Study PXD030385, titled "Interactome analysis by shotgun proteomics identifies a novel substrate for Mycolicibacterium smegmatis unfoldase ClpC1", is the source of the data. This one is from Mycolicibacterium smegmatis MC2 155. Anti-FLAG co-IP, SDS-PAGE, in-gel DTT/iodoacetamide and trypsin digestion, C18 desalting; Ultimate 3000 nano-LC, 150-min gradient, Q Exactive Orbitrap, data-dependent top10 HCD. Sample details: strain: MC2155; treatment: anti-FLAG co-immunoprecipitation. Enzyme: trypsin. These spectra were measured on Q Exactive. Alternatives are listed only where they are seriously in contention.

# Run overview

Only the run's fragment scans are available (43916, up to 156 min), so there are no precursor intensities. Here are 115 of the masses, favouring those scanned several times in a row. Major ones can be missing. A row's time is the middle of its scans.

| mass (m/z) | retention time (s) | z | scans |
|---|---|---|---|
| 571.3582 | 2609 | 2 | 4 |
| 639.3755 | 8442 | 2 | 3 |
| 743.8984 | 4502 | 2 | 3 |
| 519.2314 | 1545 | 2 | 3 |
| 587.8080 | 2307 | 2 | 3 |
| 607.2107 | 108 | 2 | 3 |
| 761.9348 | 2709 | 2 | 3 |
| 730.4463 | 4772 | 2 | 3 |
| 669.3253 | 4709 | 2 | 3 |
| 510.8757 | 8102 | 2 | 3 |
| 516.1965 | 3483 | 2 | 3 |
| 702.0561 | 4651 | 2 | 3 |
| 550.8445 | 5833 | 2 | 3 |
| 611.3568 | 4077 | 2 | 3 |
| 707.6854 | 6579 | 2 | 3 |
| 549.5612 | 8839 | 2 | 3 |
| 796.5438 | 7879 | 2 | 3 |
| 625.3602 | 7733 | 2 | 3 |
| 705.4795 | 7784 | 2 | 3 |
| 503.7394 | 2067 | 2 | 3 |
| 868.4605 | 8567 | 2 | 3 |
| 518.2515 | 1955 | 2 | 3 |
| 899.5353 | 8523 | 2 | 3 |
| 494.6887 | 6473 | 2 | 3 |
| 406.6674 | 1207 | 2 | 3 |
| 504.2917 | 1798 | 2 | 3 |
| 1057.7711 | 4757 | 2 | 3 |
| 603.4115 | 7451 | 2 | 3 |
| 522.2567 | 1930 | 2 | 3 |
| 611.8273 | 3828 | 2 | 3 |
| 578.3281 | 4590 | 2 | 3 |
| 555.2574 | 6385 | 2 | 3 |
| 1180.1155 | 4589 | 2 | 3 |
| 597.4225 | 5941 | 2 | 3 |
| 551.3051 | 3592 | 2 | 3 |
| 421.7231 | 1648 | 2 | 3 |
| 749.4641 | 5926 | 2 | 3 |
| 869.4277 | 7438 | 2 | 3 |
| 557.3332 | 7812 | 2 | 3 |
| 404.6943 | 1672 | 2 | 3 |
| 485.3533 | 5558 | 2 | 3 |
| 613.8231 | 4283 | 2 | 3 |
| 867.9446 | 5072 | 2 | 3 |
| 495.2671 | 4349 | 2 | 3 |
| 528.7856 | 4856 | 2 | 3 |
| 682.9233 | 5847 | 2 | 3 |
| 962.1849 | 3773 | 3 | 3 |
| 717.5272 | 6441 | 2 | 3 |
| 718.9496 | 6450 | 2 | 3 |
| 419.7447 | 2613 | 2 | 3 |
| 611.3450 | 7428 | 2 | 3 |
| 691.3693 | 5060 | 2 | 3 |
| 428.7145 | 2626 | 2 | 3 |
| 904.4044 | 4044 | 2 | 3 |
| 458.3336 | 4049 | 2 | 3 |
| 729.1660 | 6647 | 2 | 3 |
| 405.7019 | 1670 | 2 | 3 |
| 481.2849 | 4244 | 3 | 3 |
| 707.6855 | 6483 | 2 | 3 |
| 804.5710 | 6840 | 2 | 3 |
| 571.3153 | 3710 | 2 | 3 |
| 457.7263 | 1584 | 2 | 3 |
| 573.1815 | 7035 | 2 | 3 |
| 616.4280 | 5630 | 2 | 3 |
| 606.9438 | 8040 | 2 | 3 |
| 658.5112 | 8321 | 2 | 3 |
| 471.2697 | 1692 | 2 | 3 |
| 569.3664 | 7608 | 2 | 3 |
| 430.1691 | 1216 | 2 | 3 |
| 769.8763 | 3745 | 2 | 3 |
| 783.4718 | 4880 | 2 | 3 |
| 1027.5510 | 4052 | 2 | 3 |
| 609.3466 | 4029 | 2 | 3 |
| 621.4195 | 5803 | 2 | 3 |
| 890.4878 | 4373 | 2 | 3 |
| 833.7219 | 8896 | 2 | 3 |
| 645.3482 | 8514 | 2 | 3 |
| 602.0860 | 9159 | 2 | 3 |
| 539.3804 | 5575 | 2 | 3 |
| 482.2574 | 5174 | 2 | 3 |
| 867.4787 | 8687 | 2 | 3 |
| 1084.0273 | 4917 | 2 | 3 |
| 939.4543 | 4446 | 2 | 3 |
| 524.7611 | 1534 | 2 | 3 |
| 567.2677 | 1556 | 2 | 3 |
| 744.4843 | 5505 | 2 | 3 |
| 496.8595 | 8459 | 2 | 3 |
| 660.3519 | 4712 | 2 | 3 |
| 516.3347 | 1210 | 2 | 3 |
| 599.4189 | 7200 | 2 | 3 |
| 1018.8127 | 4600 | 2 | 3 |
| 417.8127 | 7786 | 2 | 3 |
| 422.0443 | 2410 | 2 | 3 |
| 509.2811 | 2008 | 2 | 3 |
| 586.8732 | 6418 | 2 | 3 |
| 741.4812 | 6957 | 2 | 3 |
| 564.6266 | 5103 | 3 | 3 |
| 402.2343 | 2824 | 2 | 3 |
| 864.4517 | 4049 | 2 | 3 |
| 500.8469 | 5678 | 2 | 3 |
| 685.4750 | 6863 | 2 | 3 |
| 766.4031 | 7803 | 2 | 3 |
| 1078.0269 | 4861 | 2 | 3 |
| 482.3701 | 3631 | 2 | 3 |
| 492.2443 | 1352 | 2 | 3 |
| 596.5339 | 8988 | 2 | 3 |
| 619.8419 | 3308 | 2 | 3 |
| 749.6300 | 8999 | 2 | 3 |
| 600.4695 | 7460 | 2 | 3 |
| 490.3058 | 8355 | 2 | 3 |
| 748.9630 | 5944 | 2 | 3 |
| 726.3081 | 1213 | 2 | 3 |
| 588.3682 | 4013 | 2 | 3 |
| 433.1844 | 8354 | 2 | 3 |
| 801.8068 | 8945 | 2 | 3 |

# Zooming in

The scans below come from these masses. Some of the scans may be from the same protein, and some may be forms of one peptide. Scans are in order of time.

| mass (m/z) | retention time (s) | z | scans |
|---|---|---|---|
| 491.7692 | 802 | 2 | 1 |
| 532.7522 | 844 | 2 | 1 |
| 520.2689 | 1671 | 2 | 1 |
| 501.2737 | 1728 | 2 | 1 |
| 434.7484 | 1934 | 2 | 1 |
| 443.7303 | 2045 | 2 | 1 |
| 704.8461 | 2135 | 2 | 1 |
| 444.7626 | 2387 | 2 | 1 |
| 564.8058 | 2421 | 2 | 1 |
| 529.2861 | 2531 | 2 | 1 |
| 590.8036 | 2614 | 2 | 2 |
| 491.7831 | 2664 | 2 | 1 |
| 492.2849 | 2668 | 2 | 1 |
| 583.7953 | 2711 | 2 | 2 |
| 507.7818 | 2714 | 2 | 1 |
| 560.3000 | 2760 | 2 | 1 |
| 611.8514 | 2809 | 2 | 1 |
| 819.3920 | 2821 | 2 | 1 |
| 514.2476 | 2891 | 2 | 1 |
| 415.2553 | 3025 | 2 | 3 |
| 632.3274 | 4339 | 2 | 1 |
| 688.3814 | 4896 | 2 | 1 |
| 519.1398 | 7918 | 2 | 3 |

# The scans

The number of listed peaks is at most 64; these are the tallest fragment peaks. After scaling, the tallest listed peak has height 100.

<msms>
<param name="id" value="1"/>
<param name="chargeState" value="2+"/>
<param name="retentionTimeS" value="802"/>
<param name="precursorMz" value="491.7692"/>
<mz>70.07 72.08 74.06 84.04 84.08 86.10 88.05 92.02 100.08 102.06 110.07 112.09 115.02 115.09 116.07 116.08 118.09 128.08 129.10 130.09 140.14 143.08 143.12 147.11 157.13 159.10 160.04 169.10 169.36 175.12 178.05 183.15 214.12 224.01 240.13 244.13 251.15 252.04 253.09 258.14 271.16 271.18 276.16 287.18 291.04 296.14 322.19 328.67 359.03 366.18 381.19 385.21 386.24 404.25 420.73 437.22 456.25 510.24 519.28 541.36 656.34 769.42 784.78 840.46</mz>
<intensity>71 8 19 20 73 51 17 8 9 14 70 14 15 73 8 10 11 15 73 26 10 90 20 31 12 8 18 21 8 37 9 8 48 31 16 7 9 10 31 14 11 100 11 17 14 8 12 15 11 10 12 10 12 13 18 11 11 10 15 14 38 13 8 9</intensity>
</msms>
Assignments: 147.11 [y1], 276.16 [y2], 404.25 [y3], 519.28 [y4], 656.34 [y5], 328.67 [y5^2], 769.42 [y6], 385.21 [y6^2], 840.46 [y7], 420.73 [y7^2], 456.25 [y8^2], 143.08 [b2], 214.12 [b3], 129.10 [y1-H2O], 130.09 [y1-NH3], 258.14 [y2-H2O], 386.24 [y3-H2O], 115.09 [a2], 322.19 [internal ALH], 366.18 [internal LHD], 381.19 [internal HDK], 437.22 [internal ALHD], 84.04 [Imm-E-H2O], 84.08 [Imm-K-NH3], 86.10 [Imm-L/I], 102.06 [Imm-E], 110.07 [Imm-H]
Putative peptide: AAALHDKEK
Conf.: fair, 75%
Close rivals: something else (speculative, 25%)

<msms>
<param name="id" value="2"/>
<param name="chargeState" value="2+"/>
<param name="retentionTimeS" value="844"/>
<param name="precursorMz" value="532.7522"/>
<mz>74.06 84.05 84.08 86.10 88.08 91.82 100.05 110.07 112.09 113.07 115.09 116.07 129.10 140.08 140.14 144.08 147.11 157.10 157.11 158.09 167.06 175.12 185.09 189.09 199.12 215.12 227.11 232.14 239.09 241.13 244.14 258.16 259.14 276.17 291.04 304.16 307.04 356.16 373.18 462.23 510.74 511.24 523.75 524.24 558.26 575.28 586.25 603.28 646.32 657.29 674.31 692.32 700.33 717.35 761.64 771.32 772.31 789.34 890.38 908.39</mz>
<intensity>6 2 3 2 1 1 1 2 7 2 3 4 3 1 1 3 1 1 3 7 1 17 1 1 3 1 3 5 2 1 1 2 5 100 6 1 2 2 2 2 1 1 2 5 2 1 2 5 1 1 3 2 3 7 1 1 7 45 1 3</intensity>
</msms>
Assignments: 175.12 [y1], 276.17 [y2], 462.23 [y4], 692.32 [y6], 908.39 [y8], 244.14 [b2], 373.18 [b3], 603.28 [b5], 674.31 [b6], 789.34 [b7], 890.38 [b8], 157.11 [y1-H2O], 158.09 [y1-NH3], 258.16 [y2-H2O], 259.14 [y2-NH3], 227.11 [b2-NH3], 356.16 [b3-NH3], 586.25 [b5-NH3], 657.29 [b6-NH3], 771.32 [b7-H2O], 772.31 [b7-NH3], 575.28 [a5], 646.32 [a6], 523.75 [parent-H2O^2], 524.24 [parent-NH3^2], 74.06 [Imm-T], 84.05 [Imm-E-H2O], 112.09 [Imm-R-NH3]
Putative peptide: RSETEADTR
Conf.: firm, 99%

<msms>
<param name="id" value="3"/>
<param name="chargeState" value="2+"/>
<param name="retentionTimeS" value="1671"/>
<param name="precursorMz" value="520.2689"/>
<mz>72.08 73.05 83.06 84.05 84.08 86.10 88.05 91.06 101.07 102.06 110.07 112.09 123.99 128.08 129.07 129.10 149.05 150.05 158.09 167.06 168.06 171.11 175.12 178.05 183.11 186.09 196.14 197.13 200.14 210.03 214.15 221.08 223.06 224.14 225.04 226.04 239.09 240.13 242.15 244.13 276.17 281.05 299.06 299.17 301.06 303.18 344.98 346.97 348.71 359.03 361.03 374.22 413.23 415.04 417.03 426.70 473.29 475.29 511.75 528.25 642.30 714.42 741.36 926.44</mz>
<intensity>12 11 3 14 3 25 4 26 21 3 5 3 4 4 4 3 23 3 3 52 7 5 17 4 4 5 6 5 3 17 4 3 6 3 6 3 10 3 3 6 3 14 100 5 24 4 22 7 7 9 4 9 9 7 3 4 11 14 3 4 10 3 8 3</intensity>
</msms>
Assignments: 175.12 [y1], 276.17 [y2], 413.23 [y3], 528.25 [y4], 642.30 [y5], 741.36 [y6], 926.44 [y8], 171.11 [b2], 299.17 [b3], 158.09 [y1-NH3], 426.70 [y7-NH3^2], 511.75 [parent-NH3^2], 72.08 [Imm-V], 84.05 [Imm-Q-NH3], 86.10 [Imm-L/I], 101.07 [Imm-Q], 110.07 [Imm-H], 112.09 [Imm-R-NH3]
Putative peptide: LGQVNDHTR
Conf.: firm, 99%

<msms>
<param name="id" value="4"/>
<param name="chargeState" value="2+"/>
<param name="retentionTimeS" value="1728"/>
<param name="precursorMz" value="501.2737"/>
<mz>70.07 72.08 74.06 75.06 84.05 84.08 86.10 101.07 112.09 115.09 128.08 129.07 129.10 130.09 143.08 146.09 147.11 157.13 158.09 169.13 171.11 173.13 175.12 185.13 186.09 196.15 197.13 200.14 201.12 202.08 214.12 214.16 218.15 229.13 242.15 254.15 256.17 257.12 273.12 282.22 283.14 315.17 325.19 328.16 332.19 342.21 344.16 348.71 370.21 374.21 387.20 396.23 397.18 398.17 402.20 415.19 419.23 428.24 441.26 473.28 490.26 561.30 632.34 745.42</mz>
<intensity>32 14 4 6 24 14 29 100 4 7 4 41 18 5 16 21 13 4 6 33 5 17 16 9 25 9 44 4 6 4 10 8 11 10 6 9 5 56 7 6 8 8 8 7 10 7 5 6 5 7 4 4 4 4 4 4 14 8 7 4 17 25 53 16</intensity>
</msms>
Assignments: 147.11 [y1], 218.15 [y2], 332.19 [y3], 419.23 [y4], 490.26 [y5], 561.30 [y6], 632.34 [y7], 745.42 [y8], 129.07 [b2], 257.12 [b3], 370.21 [b4], 129.10 [y1-H2O], 130.09 [y1-NH3], 200.14 [y2-H2O], 201.12 [y2-NH3], 315.17 [y3-NH3], 402.20 [y4-NH3], 428.24 [y9-H2O^2], 101.07 [a2], 229.13 [a3], 342.21 [a4], 115.09 [internal AA-CO], 143.08 [internal AA], 157.13 [internal IA-CO], 158.09 [internal GQ-CO], 185.13 [internal IA], 186.09 [internal GQ], 202.08 [internal SN], 214.12 [internal AAA], 214.16 [internal QI-CO], 242.15 [internal QI], 256.17 [internal IAA], 273.12 [internal ASN], 344.16 [internal AASN], 84.05 [Imm-Q-NH3], 84.08 [Imm-K-NH3], 86.10 [Imm-L/I]
Putative peptide: AGQIAAASNAK
Conf.: firm, 99%

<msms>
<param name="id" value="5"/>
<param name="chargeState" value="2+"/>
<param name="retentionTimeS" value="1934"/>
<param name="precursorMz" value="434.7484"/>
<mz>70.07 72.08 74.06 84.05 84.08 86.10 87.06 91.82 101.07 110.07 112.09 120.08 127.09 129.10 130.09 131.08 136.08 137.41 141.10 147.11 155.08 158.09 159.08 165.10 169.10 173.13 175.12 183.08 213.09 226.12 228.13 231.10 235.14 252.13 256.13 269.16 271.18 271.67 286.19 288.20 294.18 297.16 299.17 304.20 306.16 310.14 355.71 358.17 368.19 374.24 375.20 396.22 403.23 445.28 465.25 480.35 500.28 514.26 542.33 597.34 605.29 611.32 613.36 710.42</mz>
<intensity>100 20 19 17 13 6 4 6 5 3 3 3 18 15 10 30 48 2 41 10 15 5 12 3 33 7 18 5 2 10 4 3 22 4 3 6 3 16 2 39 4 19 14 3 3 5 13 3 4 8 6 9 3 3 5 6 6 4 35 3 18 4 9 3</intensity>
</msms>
Assignments: 147.11 [y1], 374.24 [y4], 445.28 [y5], 542.33 [y6], 271.67 [y6^2], 613.36 [y7], 710.42 [y8], 355.71 [y8^2], 159.08 [b2], 256.13 [b3], 129.10 [y1-H2O], 130.09 [y1-NH3], 131.08 [a2], 228.13 [a3], 226.12 [internal PAG], 297.16 [internal APAG], 299.17 [internal AGAV], 396.22 [internal PAGAV], 465.25 [internal PAPAGA], 70.07 [Imm-P], 72.08 [Imm-V], 84.08 [Imm-K-NH3]
Putative peptide: SAPAPAGAVK
Conf.: firm, 99%

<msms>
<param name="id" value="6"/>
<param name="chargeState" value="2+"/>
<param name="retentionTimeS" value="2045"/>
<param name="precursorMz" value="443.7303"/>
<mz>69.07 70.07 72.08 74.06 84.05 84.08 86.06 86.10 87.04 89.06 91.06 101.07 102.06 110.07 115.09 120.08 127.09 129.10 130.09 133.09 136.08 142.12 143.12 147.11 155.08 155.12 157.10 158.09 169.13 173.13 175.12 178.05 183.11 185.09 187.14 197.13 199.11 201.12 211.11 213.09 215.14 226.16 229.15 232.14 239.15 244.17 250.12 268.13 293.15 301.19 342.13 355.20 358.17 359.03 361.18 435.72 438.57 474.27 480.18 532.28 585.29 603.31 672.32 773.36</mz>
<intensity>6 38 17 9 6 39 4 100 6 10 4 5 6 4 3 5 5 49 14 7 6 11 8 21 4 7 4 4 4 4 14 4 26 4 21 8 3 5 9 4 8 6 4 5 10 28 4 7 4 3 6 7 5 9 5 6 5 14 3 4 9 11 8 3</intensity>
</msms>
Assignments: 147.11 [y1], 244.17 [y2], 585.29 [y5], 293.15 [y5^2], 672.32 [y6], 773.36 [y7], 215.14 [b2], 129.10 [y1-H2O], 130.09 [y1-NH3], 226.16 [y2-H2O], 355.20 [y3-H2O], 197.13 [b2-H2O], 187.14 [a2], 342.13 [internal PDE], 70.07 [Imm-P], 74.06 [Imm-T], 84.05 [Imm-E-H2O], 84.08 [Imm-K-NH3], 86.10 [Imm-L/I], 102.06 [Imm-E]
Putative peptide: ITSPDEPK
Conf.: firm, 99%

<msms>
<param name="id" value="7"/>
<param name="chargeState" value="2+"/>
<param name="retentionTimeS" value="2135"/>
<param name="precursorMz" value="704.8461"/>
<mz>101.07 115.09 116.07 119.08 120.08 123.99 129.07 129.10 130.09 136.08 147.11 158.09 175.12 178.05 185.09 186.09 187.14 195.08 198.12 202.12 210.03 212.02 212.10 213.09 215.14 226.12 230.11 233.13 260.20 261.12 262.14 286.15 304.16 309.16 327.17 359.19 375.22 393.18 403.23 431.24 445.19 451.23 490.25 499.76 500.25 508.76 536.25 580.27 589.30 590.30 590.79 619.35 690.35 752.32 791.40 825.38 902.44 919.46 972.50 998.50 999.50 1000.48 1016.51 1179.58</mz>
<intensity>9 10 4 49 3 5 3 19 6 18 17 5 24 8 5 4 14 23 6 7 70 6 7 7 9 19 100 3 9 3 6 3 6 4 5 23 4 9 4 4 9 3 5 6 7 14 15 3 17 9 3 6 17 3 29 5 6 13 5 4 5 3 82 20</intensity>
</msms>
Assignments: 175.12 [y1], 431.24 [y3], 589.30 [y5], 690.35 [y6], 791.40 [y7], 919.46 [y8], 1016.51 [y9], 508.76 [y9^2], 1179.58 [y10], 590.30 [y10^2], 230.11 [b2], 393.18 [b3], 158.09 [y1-NH3], 286.15 [y2-NH3], 902.44 [y8-NH3], 451.23 [y8-H2O^2], 998.50 [y9-H2O], 999.50 [y9-NH3], 499.76 [y9-H2O^2], 500.25 [y9-NH3^2], 212.10 [b2-H2O], 213.09 [b2-NH3], 202.12 [a2], 198.12 [internal PQ-CO], 226.12 [internal PQ], 233.13 [internal YP-CO], 261.12 [internal YP], 309.16 [internal PQT-H2O], 327.17 [internal PQT], 101.07 [Imm-Q], 136.08 [Imm-Y]
Putative peptide: TQYPQTTGTQQR
Conf.: firm, 99%

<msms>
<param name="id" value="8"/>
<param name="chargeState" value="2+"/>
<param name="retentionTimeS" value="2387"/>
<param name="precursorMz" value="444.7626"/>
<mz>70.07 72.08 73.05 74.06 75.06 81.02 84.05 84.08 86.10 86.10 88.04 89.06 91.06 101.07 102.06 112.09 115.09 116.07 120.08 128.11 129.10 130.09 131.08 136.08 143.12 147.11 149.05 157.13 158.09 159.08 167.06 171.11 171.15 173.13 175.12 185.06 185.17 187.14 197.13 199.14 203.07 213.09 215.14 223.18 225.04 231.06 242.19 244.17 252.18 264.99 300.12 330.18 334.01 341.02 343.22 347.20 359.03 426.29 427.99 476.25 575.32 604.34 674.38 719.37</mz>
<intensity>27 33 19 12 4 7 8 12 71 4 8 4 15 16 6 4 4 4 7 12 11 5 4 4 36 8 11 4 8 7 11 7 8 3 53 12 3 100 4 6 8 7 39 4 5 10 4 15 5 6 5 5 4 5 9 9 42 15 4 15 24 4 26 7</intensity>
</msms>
Assignments: 175.12 [y1], 347.20 [y3], 476.25 [y4], 575.32 [y5], 674.38 [y6], 215.14 [b2], 158.09 [y1-NH3], 330.18 [y3-NH3], 197.13 [b2-H2O], 74.06 [a1], 187.14 [a2], 171.15 [internal VV-CO], 199.14 [internal VV], 72.08 [Imm-V], 84.05 [Imm-E-H2O], 86.10 [Imm-L/I], 102.06 [Imm-E], 112.09 [Imm-R-NH3]
Putative peptide: TLVVETAR
Conf.: firm, 99%

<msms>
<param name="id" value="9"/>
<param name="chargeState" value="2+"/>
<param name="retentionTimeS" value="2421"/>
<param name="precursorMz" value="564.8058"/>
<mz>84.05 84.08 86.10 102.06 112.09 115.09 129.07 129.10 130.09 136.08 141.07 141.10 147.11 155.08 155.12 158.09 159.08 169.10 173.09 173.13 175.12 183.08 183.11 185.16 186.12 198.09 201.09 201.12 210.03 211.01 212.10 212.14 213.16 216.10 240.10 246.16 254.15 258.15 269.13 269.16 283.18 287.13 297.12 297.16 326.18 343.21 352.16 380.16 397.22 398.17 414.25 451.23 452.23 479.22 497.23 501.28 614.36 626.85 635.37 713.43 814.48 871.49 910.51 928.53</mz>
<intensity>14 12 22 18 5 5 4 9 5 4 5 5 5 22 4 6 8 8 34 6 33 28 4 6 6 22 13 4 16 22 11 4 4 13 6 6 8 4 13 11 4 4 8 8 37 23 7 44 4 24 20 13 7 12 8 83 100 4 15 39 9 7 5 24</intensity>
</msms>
Assignments: 175.12 [y1], 246.16 [y2], 343.21 [y3], 414.25 [y4], 501.28 [y5], 614.36 [y6], 713.43 [y7], 814.48 [y8], 871.49 [y9], 928.53 [y10], 201.09 [b2], 158.09 [y1-NH3], 326.18 [y3-NH3], 397.22 [y4-NH3], 910.51 [y10-H2O], 183.08 [b2-H2O], 240.10 [b3-H2O], 297.12 [b4-H2O], 398.17 [b5-H2O], 497.23 [b6-H2O], 102.06 [a1], 173.09 [a2], 129.07 [internal AG], 141.07 [internal GT-H2O], 141.10 [internal AP-CO], 159.08 [internal GT], 169.10 [internal AP], 173.13 [internal TV-CO], 183.11 [internal TV-H2O], 185.16 [internal VI-CO], 198.09 [internal GGT-H2O], 201.12 [internal TV], 213.16 [internal VI], 216.10 [internal GGT], 258.15 [internal GTV], 287.13 [internal AGGT], 84.05 [Imm-E-H2O], 86.10 [Imm-L/I], 112.09 [Imm-R-NH3]
Putative peptide: EAGGTVISAPAR
Conf.: firm, 99%

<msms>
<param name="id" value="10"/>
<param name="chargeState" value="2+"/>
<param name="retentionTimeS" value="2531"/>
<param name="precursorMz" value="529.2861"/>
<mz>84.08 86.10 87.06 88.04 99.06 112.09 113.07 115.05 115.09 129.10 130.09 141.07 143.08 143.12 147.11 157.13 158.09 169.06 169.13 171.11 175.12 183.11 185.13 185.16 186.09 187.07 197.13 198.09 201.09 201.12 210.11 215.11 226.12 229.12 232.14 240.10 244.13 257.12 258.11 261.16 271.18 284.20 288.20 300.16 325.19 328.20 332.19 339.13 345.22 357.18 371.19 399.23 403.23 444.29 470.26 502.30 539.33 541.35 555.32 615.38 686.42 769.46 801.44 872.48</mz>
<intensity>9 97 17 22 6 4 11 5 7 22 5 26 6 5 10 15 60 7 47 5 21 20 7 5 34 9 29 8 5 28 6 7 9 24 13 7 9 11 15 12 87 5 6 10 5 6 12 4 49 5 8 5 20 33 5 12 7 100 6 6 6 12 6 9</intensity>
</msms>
Assignments: 147.11 [y1], 261.16 [y2], 332.19 [y3], 403.23 [y4], 502.30 [y5], 615.38 [y6], 686.42 [y7], 801.44 [y8], 872.48 [y9], 186.09 [b2], 257.12 [b3], 129.10 [y1-H2O], 130.09 [y1-NH3], 244.13 [y2-NH3], 169.06 [b2-NH3], 240.10 [b3-NH3], 87.06 [a1], 158.09 [a2], 258.11 [internal AAD], 284.20 [internal ALV], 371.19 [internal ADAL], 399.23 [internal DALV], 84.08 [Imm-K-NH3], 86.10 [Imm-L/I], 88.04 [Imm-D]
Putative peptide: NAADALVAANK
Conf.: firm, 99%

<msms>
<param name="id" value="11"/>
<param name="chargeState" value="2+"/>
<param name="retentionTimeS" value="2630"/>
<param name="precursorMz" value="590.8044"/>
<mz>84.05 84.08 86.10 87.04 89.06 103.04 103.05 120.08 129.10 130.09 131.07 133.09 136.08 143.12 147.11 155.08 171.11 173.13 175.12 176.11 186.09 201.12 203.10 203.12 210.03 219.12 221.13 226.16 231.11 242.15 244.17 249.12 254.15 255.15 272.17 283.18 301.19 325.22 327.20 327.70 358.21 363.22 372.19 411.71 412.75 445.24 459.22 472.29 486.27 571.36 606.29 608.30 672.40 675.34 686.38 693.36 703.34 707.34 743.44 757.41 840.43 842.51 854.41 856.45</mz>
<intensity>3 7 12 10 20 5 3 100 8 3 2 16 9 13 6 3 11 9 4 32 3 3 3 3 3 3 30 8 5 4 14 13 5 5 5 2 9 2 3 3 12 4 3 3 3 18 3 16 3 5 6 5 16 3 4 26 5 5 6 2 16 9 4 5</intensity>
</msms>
Assignments: -
Putative peptide: unidentified

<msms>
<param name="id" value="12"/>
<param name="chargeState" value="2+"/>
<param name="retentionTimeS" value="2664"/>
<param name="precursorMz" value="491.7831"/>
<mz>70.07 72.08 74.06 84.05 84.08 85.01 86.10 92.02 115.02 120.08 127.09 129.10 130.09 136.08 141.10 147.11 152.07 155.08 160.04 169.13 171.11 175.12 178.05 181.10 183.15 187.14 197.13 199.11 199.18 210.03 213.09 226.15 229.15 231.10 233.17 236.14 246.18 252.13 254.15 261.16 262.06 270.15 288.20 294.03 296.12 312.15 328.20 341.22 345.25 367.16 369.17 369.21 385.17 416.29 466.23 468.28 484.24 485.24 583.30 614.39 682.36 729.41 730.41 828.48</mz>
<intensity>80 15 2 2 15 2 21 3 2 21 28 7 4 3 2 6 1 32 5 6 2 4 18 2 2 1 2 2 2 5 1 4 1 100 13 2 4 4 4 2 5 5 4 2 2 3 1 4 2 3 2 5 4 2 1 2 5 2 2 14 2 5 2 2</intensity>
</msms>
Assignments: 147.11 [y1], 246.18 [y2], 345.25 [y3], 416.29 [y4], 614.39 [y6], 729.41 [y7], 828.48 [y8], 155.08 [b2], 254.15 [b3], 369.17 [b4], 466.23 [b5], 129.10 [y1-H2O], 130.09 [y1-NH3], 229.15 [y2-NH3], 236.14 [b3-H2O], 127.09 [a2], 226.15 [a3], 169.13 [internal PV-CO], 171.11 [internal AV], 181.10 [internal PT-H2O], 197.13 [internal PV], 199.11 [internal PT], 213.09 [internal DP], 252.13 [internal PTA-H2O], 270.15 [internal PTA], 312.15 [internal PVD], 369.21 [internal PTAV], 385.17 [internal DPTA], 468.28 [internal PTAVV], 70.07 [Imm-P], 72.08 [Imm-V], 74.06 [Imm-T], 84.08 [Imm-K-NH3]
Putative peptide: GPVDPTAVVK
Conf.: firm, 99%

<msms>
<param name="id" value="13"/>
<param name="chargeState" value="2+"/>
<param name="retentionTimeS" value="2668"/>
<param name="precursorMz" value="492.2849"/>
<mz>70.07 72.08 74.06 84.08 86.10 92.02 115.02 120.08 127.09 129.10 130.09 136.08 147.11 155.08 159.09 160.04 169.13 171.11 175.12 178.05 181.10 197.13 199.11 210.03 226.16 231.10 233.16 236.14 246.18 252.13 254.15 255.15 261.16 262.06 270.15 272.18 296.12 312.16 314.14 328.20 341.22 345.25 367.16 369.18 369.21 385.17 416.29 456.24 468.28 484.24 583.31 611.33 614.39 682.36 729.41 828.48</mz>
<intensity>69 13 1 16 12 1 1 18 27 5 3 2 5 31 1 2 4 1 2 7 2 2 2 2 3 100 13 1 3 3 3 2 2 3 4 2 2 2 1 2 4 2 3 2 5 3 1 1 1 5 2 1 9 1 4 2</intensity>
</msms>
Assignments: 147.11 [y1], 246.18 [y2], 345.25 [y3], 416.29 [y4], 614.39 [y6], 729.41 [y7], 828.48 [y8], 155.08 [b2], 254.15 [b3], 369.18 [b4], 129.10 [y1-H2O], 130.09 [y1-NH3], 236.14 [b3-H2O], 127.09 [a2], 226.16 [a3], 169.13 [internal PV-CO], 171.11 [internal AV], 181.10 [internal PT-H2O], 197.13 [internal PV], 199.11 [internal PT], 252.13 [internal PTA-H2O], 270.15 [internal PTA], 296.12 [internal DPT-H2O], 312.16 [internal PVD], 314.14 [internal DPT], 369.21 [internal PTAV], 385.17 [internal DPTA], 468.28 [internal PTAVV], 70.07 [Imm-P], 72.08 [Imm-V], 74.06 [Imm-T], 84.08 [Imm-K-NH3]
Putative peptide: GPVDPTAVVK picked at isotope +1
Conf.: firm, 99%

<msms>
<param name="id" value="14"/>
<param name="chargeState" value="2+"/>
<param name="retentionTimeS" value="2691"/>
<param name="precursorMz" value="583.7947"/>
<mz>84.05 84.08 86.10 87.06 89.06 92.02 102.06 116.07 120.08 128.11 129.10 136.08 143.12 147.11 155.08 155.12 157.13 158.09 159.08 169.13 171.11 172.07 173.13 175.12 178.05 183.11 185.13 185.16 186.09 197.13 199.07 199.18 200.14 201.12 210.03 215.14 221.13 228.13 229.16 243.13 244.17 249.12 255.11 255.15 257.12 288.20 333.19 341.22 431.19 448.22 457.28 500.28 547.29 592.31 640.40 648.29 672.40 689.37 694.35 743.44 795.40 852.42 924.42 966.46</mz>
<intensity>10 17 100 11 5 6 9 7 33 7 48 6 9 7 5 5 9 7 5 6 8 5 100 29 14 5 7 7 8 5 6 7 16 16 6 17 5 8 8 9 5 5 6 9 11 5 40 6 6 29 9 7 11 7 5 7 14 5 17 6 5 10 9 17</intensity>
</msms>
Assignments: 175.12 [y1], 333.19 [y3], 448.22 [y4], 547.29 [y5], 694.35 [y6], 795.40 [y7], 852.42 [y8], 966.46 [y9], 201.12 [b2], 158.09 [y1-NH3], 431.19 [y4-NH3], 183.11 [b2-H2O], 173.13 [a2], 159.08 [internal GT], 172.07 [internal NG], 200.14 [internal IN-CO], 221.13 [internal TF-CO], 228.13 [internal IN], 249.12 [internal TF], 86.10 [Imm-L/I], 87.06 [Imm-N], 120.08 [Imm-F]
Putative peptide: SINGTFVN[Deamidated]GTR
Conf.: firm, 99%

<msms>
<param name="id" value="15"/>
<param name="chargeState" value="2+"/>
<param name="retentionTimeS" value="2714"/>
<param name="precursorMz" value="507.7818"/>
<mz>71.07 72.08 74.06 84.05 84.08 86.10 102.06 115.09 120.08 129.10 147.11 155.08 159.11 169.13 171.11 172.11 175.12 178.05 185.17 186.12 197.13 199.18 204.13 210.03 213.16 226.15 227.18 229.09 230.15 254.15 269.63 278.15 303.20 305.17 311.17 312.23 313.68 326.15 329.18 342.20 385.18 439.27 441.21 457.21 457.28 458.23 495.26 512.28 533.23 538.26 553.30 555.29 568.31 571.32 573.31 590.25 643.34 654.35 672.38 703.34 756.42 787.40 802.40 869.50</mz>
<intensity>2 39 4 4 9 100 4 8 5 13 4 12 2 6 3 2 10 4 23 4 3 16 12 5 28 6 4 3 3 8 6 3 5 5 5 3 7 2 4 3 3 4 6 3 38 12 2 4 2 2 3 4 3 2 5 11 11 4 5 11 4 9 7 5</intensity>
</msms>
Assignments: 175.12 [y1], 533.23 [y5], 590.25 [y6], 703.34 [y7], 802.40 [y8], 213.16 [b2], 312.23 [b3], 185.17 [a2], 171.11 [internal LG], 72.08 [Imm-V], 84.05 [Imm-E-H2O], 86.10 [Imm-L/I], 102.06 [Imm-E]
Putative peptide: VLVLGGGEDR
Conf.: firm, 98%
Another precursor seems to contribute: TKNNPVLIGEPGVGK/3 at m/z 508.29, with 147.11 [y1], 204.13 [y2], 230.15 [b2], 303.20 [y3], 457.28 [y5], 555.29 [b5], 643.34 [y7], 654.35 [b6]

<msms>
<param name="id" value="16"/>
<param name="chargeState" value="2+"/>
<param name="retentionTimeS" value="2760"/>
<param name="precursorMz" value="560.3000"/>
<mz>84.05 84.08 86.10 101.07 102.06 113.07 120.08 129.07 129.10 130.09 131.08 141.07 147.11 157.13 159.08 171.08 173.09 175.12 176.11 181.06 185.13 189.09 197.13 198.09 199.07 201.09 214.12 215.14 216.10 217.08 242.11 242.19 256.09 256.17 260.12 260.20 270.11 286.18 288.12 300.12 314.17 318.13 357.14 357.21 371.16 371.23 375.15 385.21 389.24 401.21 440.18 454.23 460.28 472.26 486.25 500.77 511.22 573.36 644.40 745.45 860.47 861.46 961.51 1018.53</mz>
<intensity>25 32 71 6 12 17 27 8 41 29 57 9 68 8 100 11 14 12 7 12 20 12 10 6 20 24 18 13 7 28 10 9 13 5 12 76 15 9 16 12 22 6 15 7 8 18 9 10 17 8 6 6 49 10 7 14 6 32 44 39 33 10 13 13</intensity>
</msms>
Assignments: 147.11 [y1], 260.20 [y2], 389.24 [y3], 460.28 [y4], 573.36 [y5], 644.40 [y6], 745.45 [y7], 860.47 [y8], 961.51 [y9], 159.08 [b2], 260.12 [b3], 375.15 [b4], 129.10 [y1-H2O], 130.09 [y1-NH3], 242.19 [y2-H2O], 371.23 [y3-H2O], 472.26 [y9-H2O^2], 500.77 [y10-H2O^2], 141.07 [b2-H2O], 242.11 [b3-H2O], 357.14 [b4-H2O], 131.08 [a2], 157.13 [internal AI-CO], 173.09 [internal TA], 185.13 [internal AI], 189.09 [internal TD-CO], 199.07 [internal TD-H2O], 201.09 [internal AE], 217.08 [internal TD], 256.17 [internal AIA], 270.11 [internal DTA-H2O], 286.18 [internal TAI], 288.12 [internal DTA], 300.12 [internal TDT-H2O], 314.17 [internal IAE], 318.13 [internal TDT], 357.21 [internal TAIA], 385.21 [internal AIAE], 401.21 [internal DTAI], 84.05 [Imm-E-H2O], 84.08 [Imm-K-NH3], 86.10 [Imm-L/I], 102.06 [Imm-E]
Putative peptide: TGTDTAIAELK
Conf.: firm, 99%

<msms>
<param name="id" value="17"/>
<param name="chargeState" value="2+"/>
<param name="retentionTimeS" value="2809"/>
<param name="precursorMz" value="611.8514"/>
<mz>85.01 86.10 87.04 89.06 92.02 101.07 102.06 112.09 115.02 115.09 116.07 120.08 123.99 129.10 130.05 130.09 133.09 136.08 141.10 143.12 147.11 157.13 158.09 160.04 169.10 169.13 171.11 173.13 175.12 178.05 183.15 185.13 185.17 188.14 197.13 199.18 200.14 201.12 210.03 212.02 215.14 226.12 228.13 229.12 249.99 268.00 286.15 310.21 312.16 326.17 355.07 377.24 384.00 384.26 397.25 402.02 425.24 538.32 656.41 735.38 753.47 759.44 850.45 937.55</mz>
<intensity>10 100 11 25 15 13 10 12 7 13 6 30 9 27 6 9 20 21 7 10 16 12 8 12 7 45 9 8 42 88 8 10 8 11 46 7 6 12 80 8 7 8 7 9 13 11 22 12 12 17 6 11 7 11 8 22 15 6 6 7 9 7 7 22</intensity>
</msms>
Assignments: 175.12 [y1], 656.41 [y6], 753.47 [y7], 377.24 [y7^2], 937.55 [y9], 130.05 [b1], 286.15 [b2], 735.38 [b7], 158.09 [y1-NH3], 538.32 [y10-H2O^2], 102.06 [a1], 86.10 [Imm-L/I], 112.09 [Imm-R-NH3]
Putative peptide: [Acetyl]-SRPSPPALTVR
Conf.: firm, 99%

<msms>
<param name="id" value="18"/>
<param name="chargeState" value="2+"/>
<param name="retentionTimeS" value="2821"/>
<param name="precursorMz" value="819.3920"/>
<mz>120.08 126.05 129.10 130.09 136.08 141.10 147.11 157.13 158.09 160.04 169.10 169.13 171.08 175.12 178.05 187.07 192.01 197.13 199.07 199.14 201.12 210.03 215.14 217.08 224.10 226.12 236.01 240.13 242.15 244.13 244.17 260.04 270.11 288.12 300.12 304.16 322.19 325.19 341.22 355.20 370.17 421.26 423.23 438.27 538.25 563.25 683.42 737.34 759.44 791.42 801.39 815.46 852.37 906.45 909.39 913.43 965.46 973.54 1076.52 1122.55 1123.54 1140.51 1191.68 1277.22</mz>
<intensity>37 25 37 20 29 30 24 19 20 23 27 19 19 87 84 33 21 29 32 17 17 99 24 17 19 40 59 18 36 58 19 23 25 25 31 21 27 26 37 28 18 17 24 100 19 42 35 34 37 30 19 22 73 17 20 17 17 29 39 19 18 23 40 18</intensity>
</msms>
Assignments: 175.12 [y1], 322.19 [y2], 421.26 [y3], 791.42 [y7], 906.45 [y8], 1140.51 [y10], 242.15 [b3], 158.09 [y1-NH3], 1076.52 [y10-CH4SO], 120.08 [Imm-F]
Putative peptide: GALQQSM[Oxidation]DNNAAVFR
Conf.: good, 90%

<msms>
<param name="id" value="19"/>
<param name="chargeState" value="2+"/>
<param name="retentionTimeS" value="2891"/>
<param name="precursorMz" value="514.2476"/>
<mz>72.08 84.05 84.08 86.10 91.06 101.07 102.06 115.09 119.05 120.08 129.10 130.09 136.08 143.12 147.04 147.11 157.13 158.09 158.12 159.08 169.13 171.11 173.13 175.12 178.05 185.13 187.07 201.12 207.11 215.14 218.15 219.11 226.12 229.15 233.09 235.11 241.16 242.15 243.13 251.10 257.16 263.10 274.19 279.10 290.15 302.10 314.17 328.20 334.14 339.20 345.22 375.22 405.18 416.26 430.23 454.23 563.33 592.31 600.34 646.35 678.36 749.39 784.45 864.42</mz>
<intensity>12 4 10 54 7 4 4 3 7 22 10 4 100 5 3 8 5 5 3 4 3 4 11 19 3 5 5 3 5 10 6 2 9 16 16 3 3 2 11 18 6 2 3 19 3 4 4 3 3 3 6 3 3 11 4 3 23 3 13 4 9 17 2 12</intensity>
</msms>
Assignments: 175.12 [y1], 274.19 [y2], 345.22 [y3], 416.26 [y4], 563.33 [y5], 678.36 [y6], 749.39 [y7], 864.42 [y8], 279.10 [b2], 158.09 [y1-NH3], 257.16 [y2-NH3], 328.20 [y3-NH3], 251.10 [a2], 143.12 [internal AV-CO], 159.08 [internal DA-CO], 171.11 [internal AV], 187.07 [internal DA], 219.11 [internal FA], 235.11 [internal DF-CO], 242.15 [internal AAV], 263.10 [internal DF], 290.15 [internal FAA], 302.10 [internal DAD], 334.14 [internal ADF], 405.18 [internal ADFA], 72.08 [Imm-V], 120.08 [Imm-F], 136.08 [Imm-Y]
Putative peptide: YDADFAAVR
Conf.: firm, 99%
Another precursor seems to contribute: IEAIPQIDK/2 at m/z 513.80, with 147.11 [y1], 243.13 [b2], 314.17 [b3], 375.22 [y3], 600.34 [y5], 784.45 [y7]

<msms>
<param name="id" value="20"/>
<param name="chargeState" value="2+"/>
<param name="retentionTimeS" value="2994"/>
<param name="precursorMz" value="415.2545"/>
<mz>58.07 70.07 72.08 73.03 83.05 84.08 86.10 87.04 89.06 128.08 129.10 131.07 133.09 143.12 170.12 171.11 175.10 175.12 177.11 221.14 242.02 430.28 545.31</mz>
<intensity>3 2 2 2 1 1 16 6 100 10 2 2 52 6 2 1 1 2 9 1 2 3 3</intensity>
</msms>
Assignments: 175.12 [y1], 430.28 [y4], 545.31 [y5], 171.11 [b2], 143.12 [a2], 72.08 [Imm-V], 86.10 [Imm-L/I]
Putative peptide: GLIDVGVR picked at isotope +1
Conf.: fair, 80%
Close rivals: something else (speculative, 20%)

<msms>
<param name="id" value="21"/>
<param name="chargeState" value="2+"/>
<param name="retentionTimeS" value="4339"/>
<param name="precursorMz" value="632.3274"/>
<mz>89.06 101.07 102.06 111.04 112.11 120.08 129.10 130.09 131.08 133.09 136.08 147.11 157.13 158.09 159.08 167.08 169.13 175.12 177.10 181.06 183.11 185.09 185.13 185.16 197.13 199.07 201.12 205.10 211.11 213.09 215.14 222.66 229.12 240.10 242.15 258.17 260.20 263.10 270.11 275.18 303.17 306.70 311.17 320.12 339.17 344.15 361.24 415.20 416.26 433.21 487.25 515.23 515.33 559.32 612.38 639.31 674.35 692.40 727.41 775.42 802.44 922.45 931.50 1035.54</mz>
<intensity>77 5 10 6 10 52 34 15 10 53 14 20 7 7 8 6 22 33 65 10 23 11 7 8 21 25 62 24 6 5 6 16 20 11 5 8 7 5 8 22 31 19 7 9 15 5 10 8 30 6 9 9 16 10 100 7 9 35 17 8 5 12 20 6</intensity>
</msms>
Assignments: 147.11 [y1], 260.20 [y2], 361.24 [y3], 692.40 [y6], 922.45 [y8], 1035.54 [y9], 229.12 [b2], 129.10 [y1-H2O], 130.09 [y1-NH3], 211.11 [b2-H2O], 102.06 [a1], 201.12 [a2], 344.15 [internal IDD], 433.21 [internal PSFT], 120.08 [Imm-F]
Putative peptide: EVIDDPSFTLK
Conf.: firm, 99%

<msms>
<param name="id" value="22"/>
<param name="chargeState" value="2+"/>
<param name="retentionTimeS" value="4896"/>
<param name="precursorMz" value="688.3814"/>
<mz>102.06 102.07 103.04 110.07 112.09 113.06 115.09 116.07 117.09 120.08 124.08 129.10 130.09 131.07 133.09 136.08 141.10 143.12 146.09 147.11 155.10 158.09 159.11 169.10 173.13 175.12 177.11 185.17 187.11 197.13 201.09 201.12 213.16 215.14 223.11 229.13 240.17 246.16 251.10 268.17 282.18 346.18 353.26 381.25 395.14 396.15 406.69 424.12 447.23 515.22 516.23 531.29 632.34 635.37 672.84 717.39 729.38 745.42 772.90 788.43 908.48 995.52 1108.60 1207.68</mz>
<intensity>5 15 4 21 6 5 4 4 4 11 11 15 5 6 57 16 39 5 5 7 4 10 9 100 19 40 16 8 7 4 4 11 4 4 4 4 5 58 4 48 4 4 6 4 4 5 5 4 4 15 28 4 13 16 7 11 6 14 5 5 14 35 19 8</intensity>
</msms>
Assignments: 175.12 [y1], 246.16 [y2], 531.29 [y5], 632.34 [y6], 745.42 [y7], 908.48 [y8], 995.52 [y9], 1108.60 [y10], 1207.68 [y11], 169.10 [b2], 268.17 [b3], 381.25 [b4], 158.09 [y1-NH3], 229.13 [y2-NH3], 141.10 [a2], 240.17 [a3], 353.26 [a4], 173.13 [internal IS-CO], 185.17 [internal VI-CO], 197.13 [internal LT-H2O], 201.12 [internal IS], 213.16 [internal VI], 215.14 [internal LT], 223.11 [internal SY-CO], 251.10 [internal SY], 112.09 [Imm-R-NH3], 136.08 [Imm-Y]
Putative peptide: PAVISYLTVADAR
Conf.: firm, 99%

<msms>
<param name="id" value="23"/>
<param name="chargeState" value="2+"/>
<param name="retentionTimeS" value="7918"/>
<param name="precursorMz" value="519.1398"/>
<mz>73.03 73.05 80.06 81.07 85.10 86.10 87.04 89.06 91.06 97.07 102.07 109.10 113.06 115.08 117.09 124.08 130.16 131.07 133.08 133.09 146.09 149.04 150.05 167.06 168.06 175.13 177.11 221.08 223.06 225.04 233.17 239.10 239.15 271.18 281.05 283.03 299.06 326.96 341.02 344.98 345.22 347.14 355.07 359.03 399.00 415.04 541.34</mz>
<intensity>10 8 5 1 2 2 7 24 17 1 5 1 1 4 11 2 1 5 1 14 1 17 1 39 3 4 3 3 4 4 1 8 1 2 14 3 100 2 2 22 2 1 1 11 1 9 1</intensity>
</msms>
Assignments: -
Putative peptide: unassigned

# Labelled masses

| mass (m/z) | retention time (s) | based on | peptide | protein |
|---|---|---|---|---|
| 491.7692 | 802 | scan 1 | AAALHDKEK (uncertain) | - |
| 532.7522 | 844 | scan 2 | RSETEADTR | Conserved transmembrane ATP-binding protein ABC transporter (I7G4H0) |
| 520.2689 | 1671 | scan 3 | LGQVNDHTR | Long-chain acyl-CoA synthase (I7G3K0) |
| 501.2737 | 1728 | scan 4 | AGQIAAASNAK | UspA domain protein (I7GAK0) |
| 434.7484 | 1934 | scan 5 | SAPAPAGAVK | Conserved transmembrane ATP-binding protein ABC transporter (I7G4H0) |
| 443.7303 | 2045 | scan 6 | ITSPDEPK | murA |
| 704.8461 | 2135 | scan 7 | TQYPQTTGTQQR | Conserved transmembrane ATP-binding protein ABC transporter (I7G4H0) |
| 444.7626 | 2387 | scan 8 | TLVVETAR | Long-chain acyl-CoA synthase (I7G3K0) |
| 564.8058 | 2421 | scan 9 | EAGGTVISAPAR | Glyoxalase family protein (A0QSB2) |
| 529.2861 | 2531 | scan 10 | NAADALVAANK | Long-chain acyl-CoA synthase (I7G3K0) |
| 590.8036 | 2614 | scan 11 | no label | - |
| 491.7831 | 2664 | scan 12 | GPVDPTAVVK | Long-chain acyl-CoA synthase (I7G3K0) |
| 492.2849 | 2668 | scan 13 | GPVDPTAVVK picked at isotope +1 | Long-chain acyl-CoA synthase (I7G3K0) |
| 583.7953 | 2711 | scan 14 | SINGTFVN[Deamidated]GTR | Conserved transmembrane ATP-binding protein ABC transporter (I7G4H0) |
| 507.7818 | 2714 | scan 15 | VLVLGGGEDR | Long-chain acyl-CoA synthase (I7G3K0) |
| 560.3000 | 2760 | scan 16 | TGTDTAIAELK | Glyoxalase family protein (A0QSB2) |
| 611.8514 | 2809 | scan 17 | [Acetyl]-SRPSPPALTVR | Conserved transmembrane ATP-binding protein ABC transporter (I7G4H0) |
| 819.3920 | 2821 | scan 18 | GALQQSM[Oxidation]DNNAAVFR | sdhA |
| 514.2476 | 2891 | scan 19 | YDADFAAVR | murA |
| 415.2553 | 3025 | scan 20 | GLIDVGVR picked at isotope +1 (uncertain) | Long-chain acyl-CoA synthase (I7G3K0), if the peptide is right |
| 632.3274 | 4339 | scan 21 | EVIDDPSFTLK | Long-chain acyl-CoA synthase (I7G3K0) |
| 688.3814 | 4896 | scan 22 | PAVISYLTVADAR | Glyoxalase family protein (A0QSB2) |
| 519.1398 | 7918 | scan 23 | no label | - |

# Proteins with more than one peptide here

- Scans 2, 5, 7, 14 and 17: 5 peptides of Conserved transmembrane ATP-binding protein ABC transporter (MSMEI_1603, I7G4H0). These scans cover residues 5-15, 148-159, 255-264, 301-311 and 340-348 of its 902 residues.
- Scans 3, 8, 10, 12, 13, 15 and 21: 6 peptides of Long-chain acyl-CoA synthase (MSMEI_3678, I7G3K0). These scans cover residues 408-418, 422-429, 437-445, 561-570, 706-716 and 817-826 of its 998 residues. Scan 20 may belong here too.
- Scans 6 and 19: 2 peptides of UDP-N-acetylglucosamine 1-carboxyvinyltransferase (murA, I7FIQ1). These scans cover residues 74-90 of its 418 residues.
- Scans 9, 16 and 22: 3 peptides of Glyoxalase family protein (MSMEG_1417, A0QSB2). These scans cover residues 49-59, 68-80 and 394-405 of its 427 residues.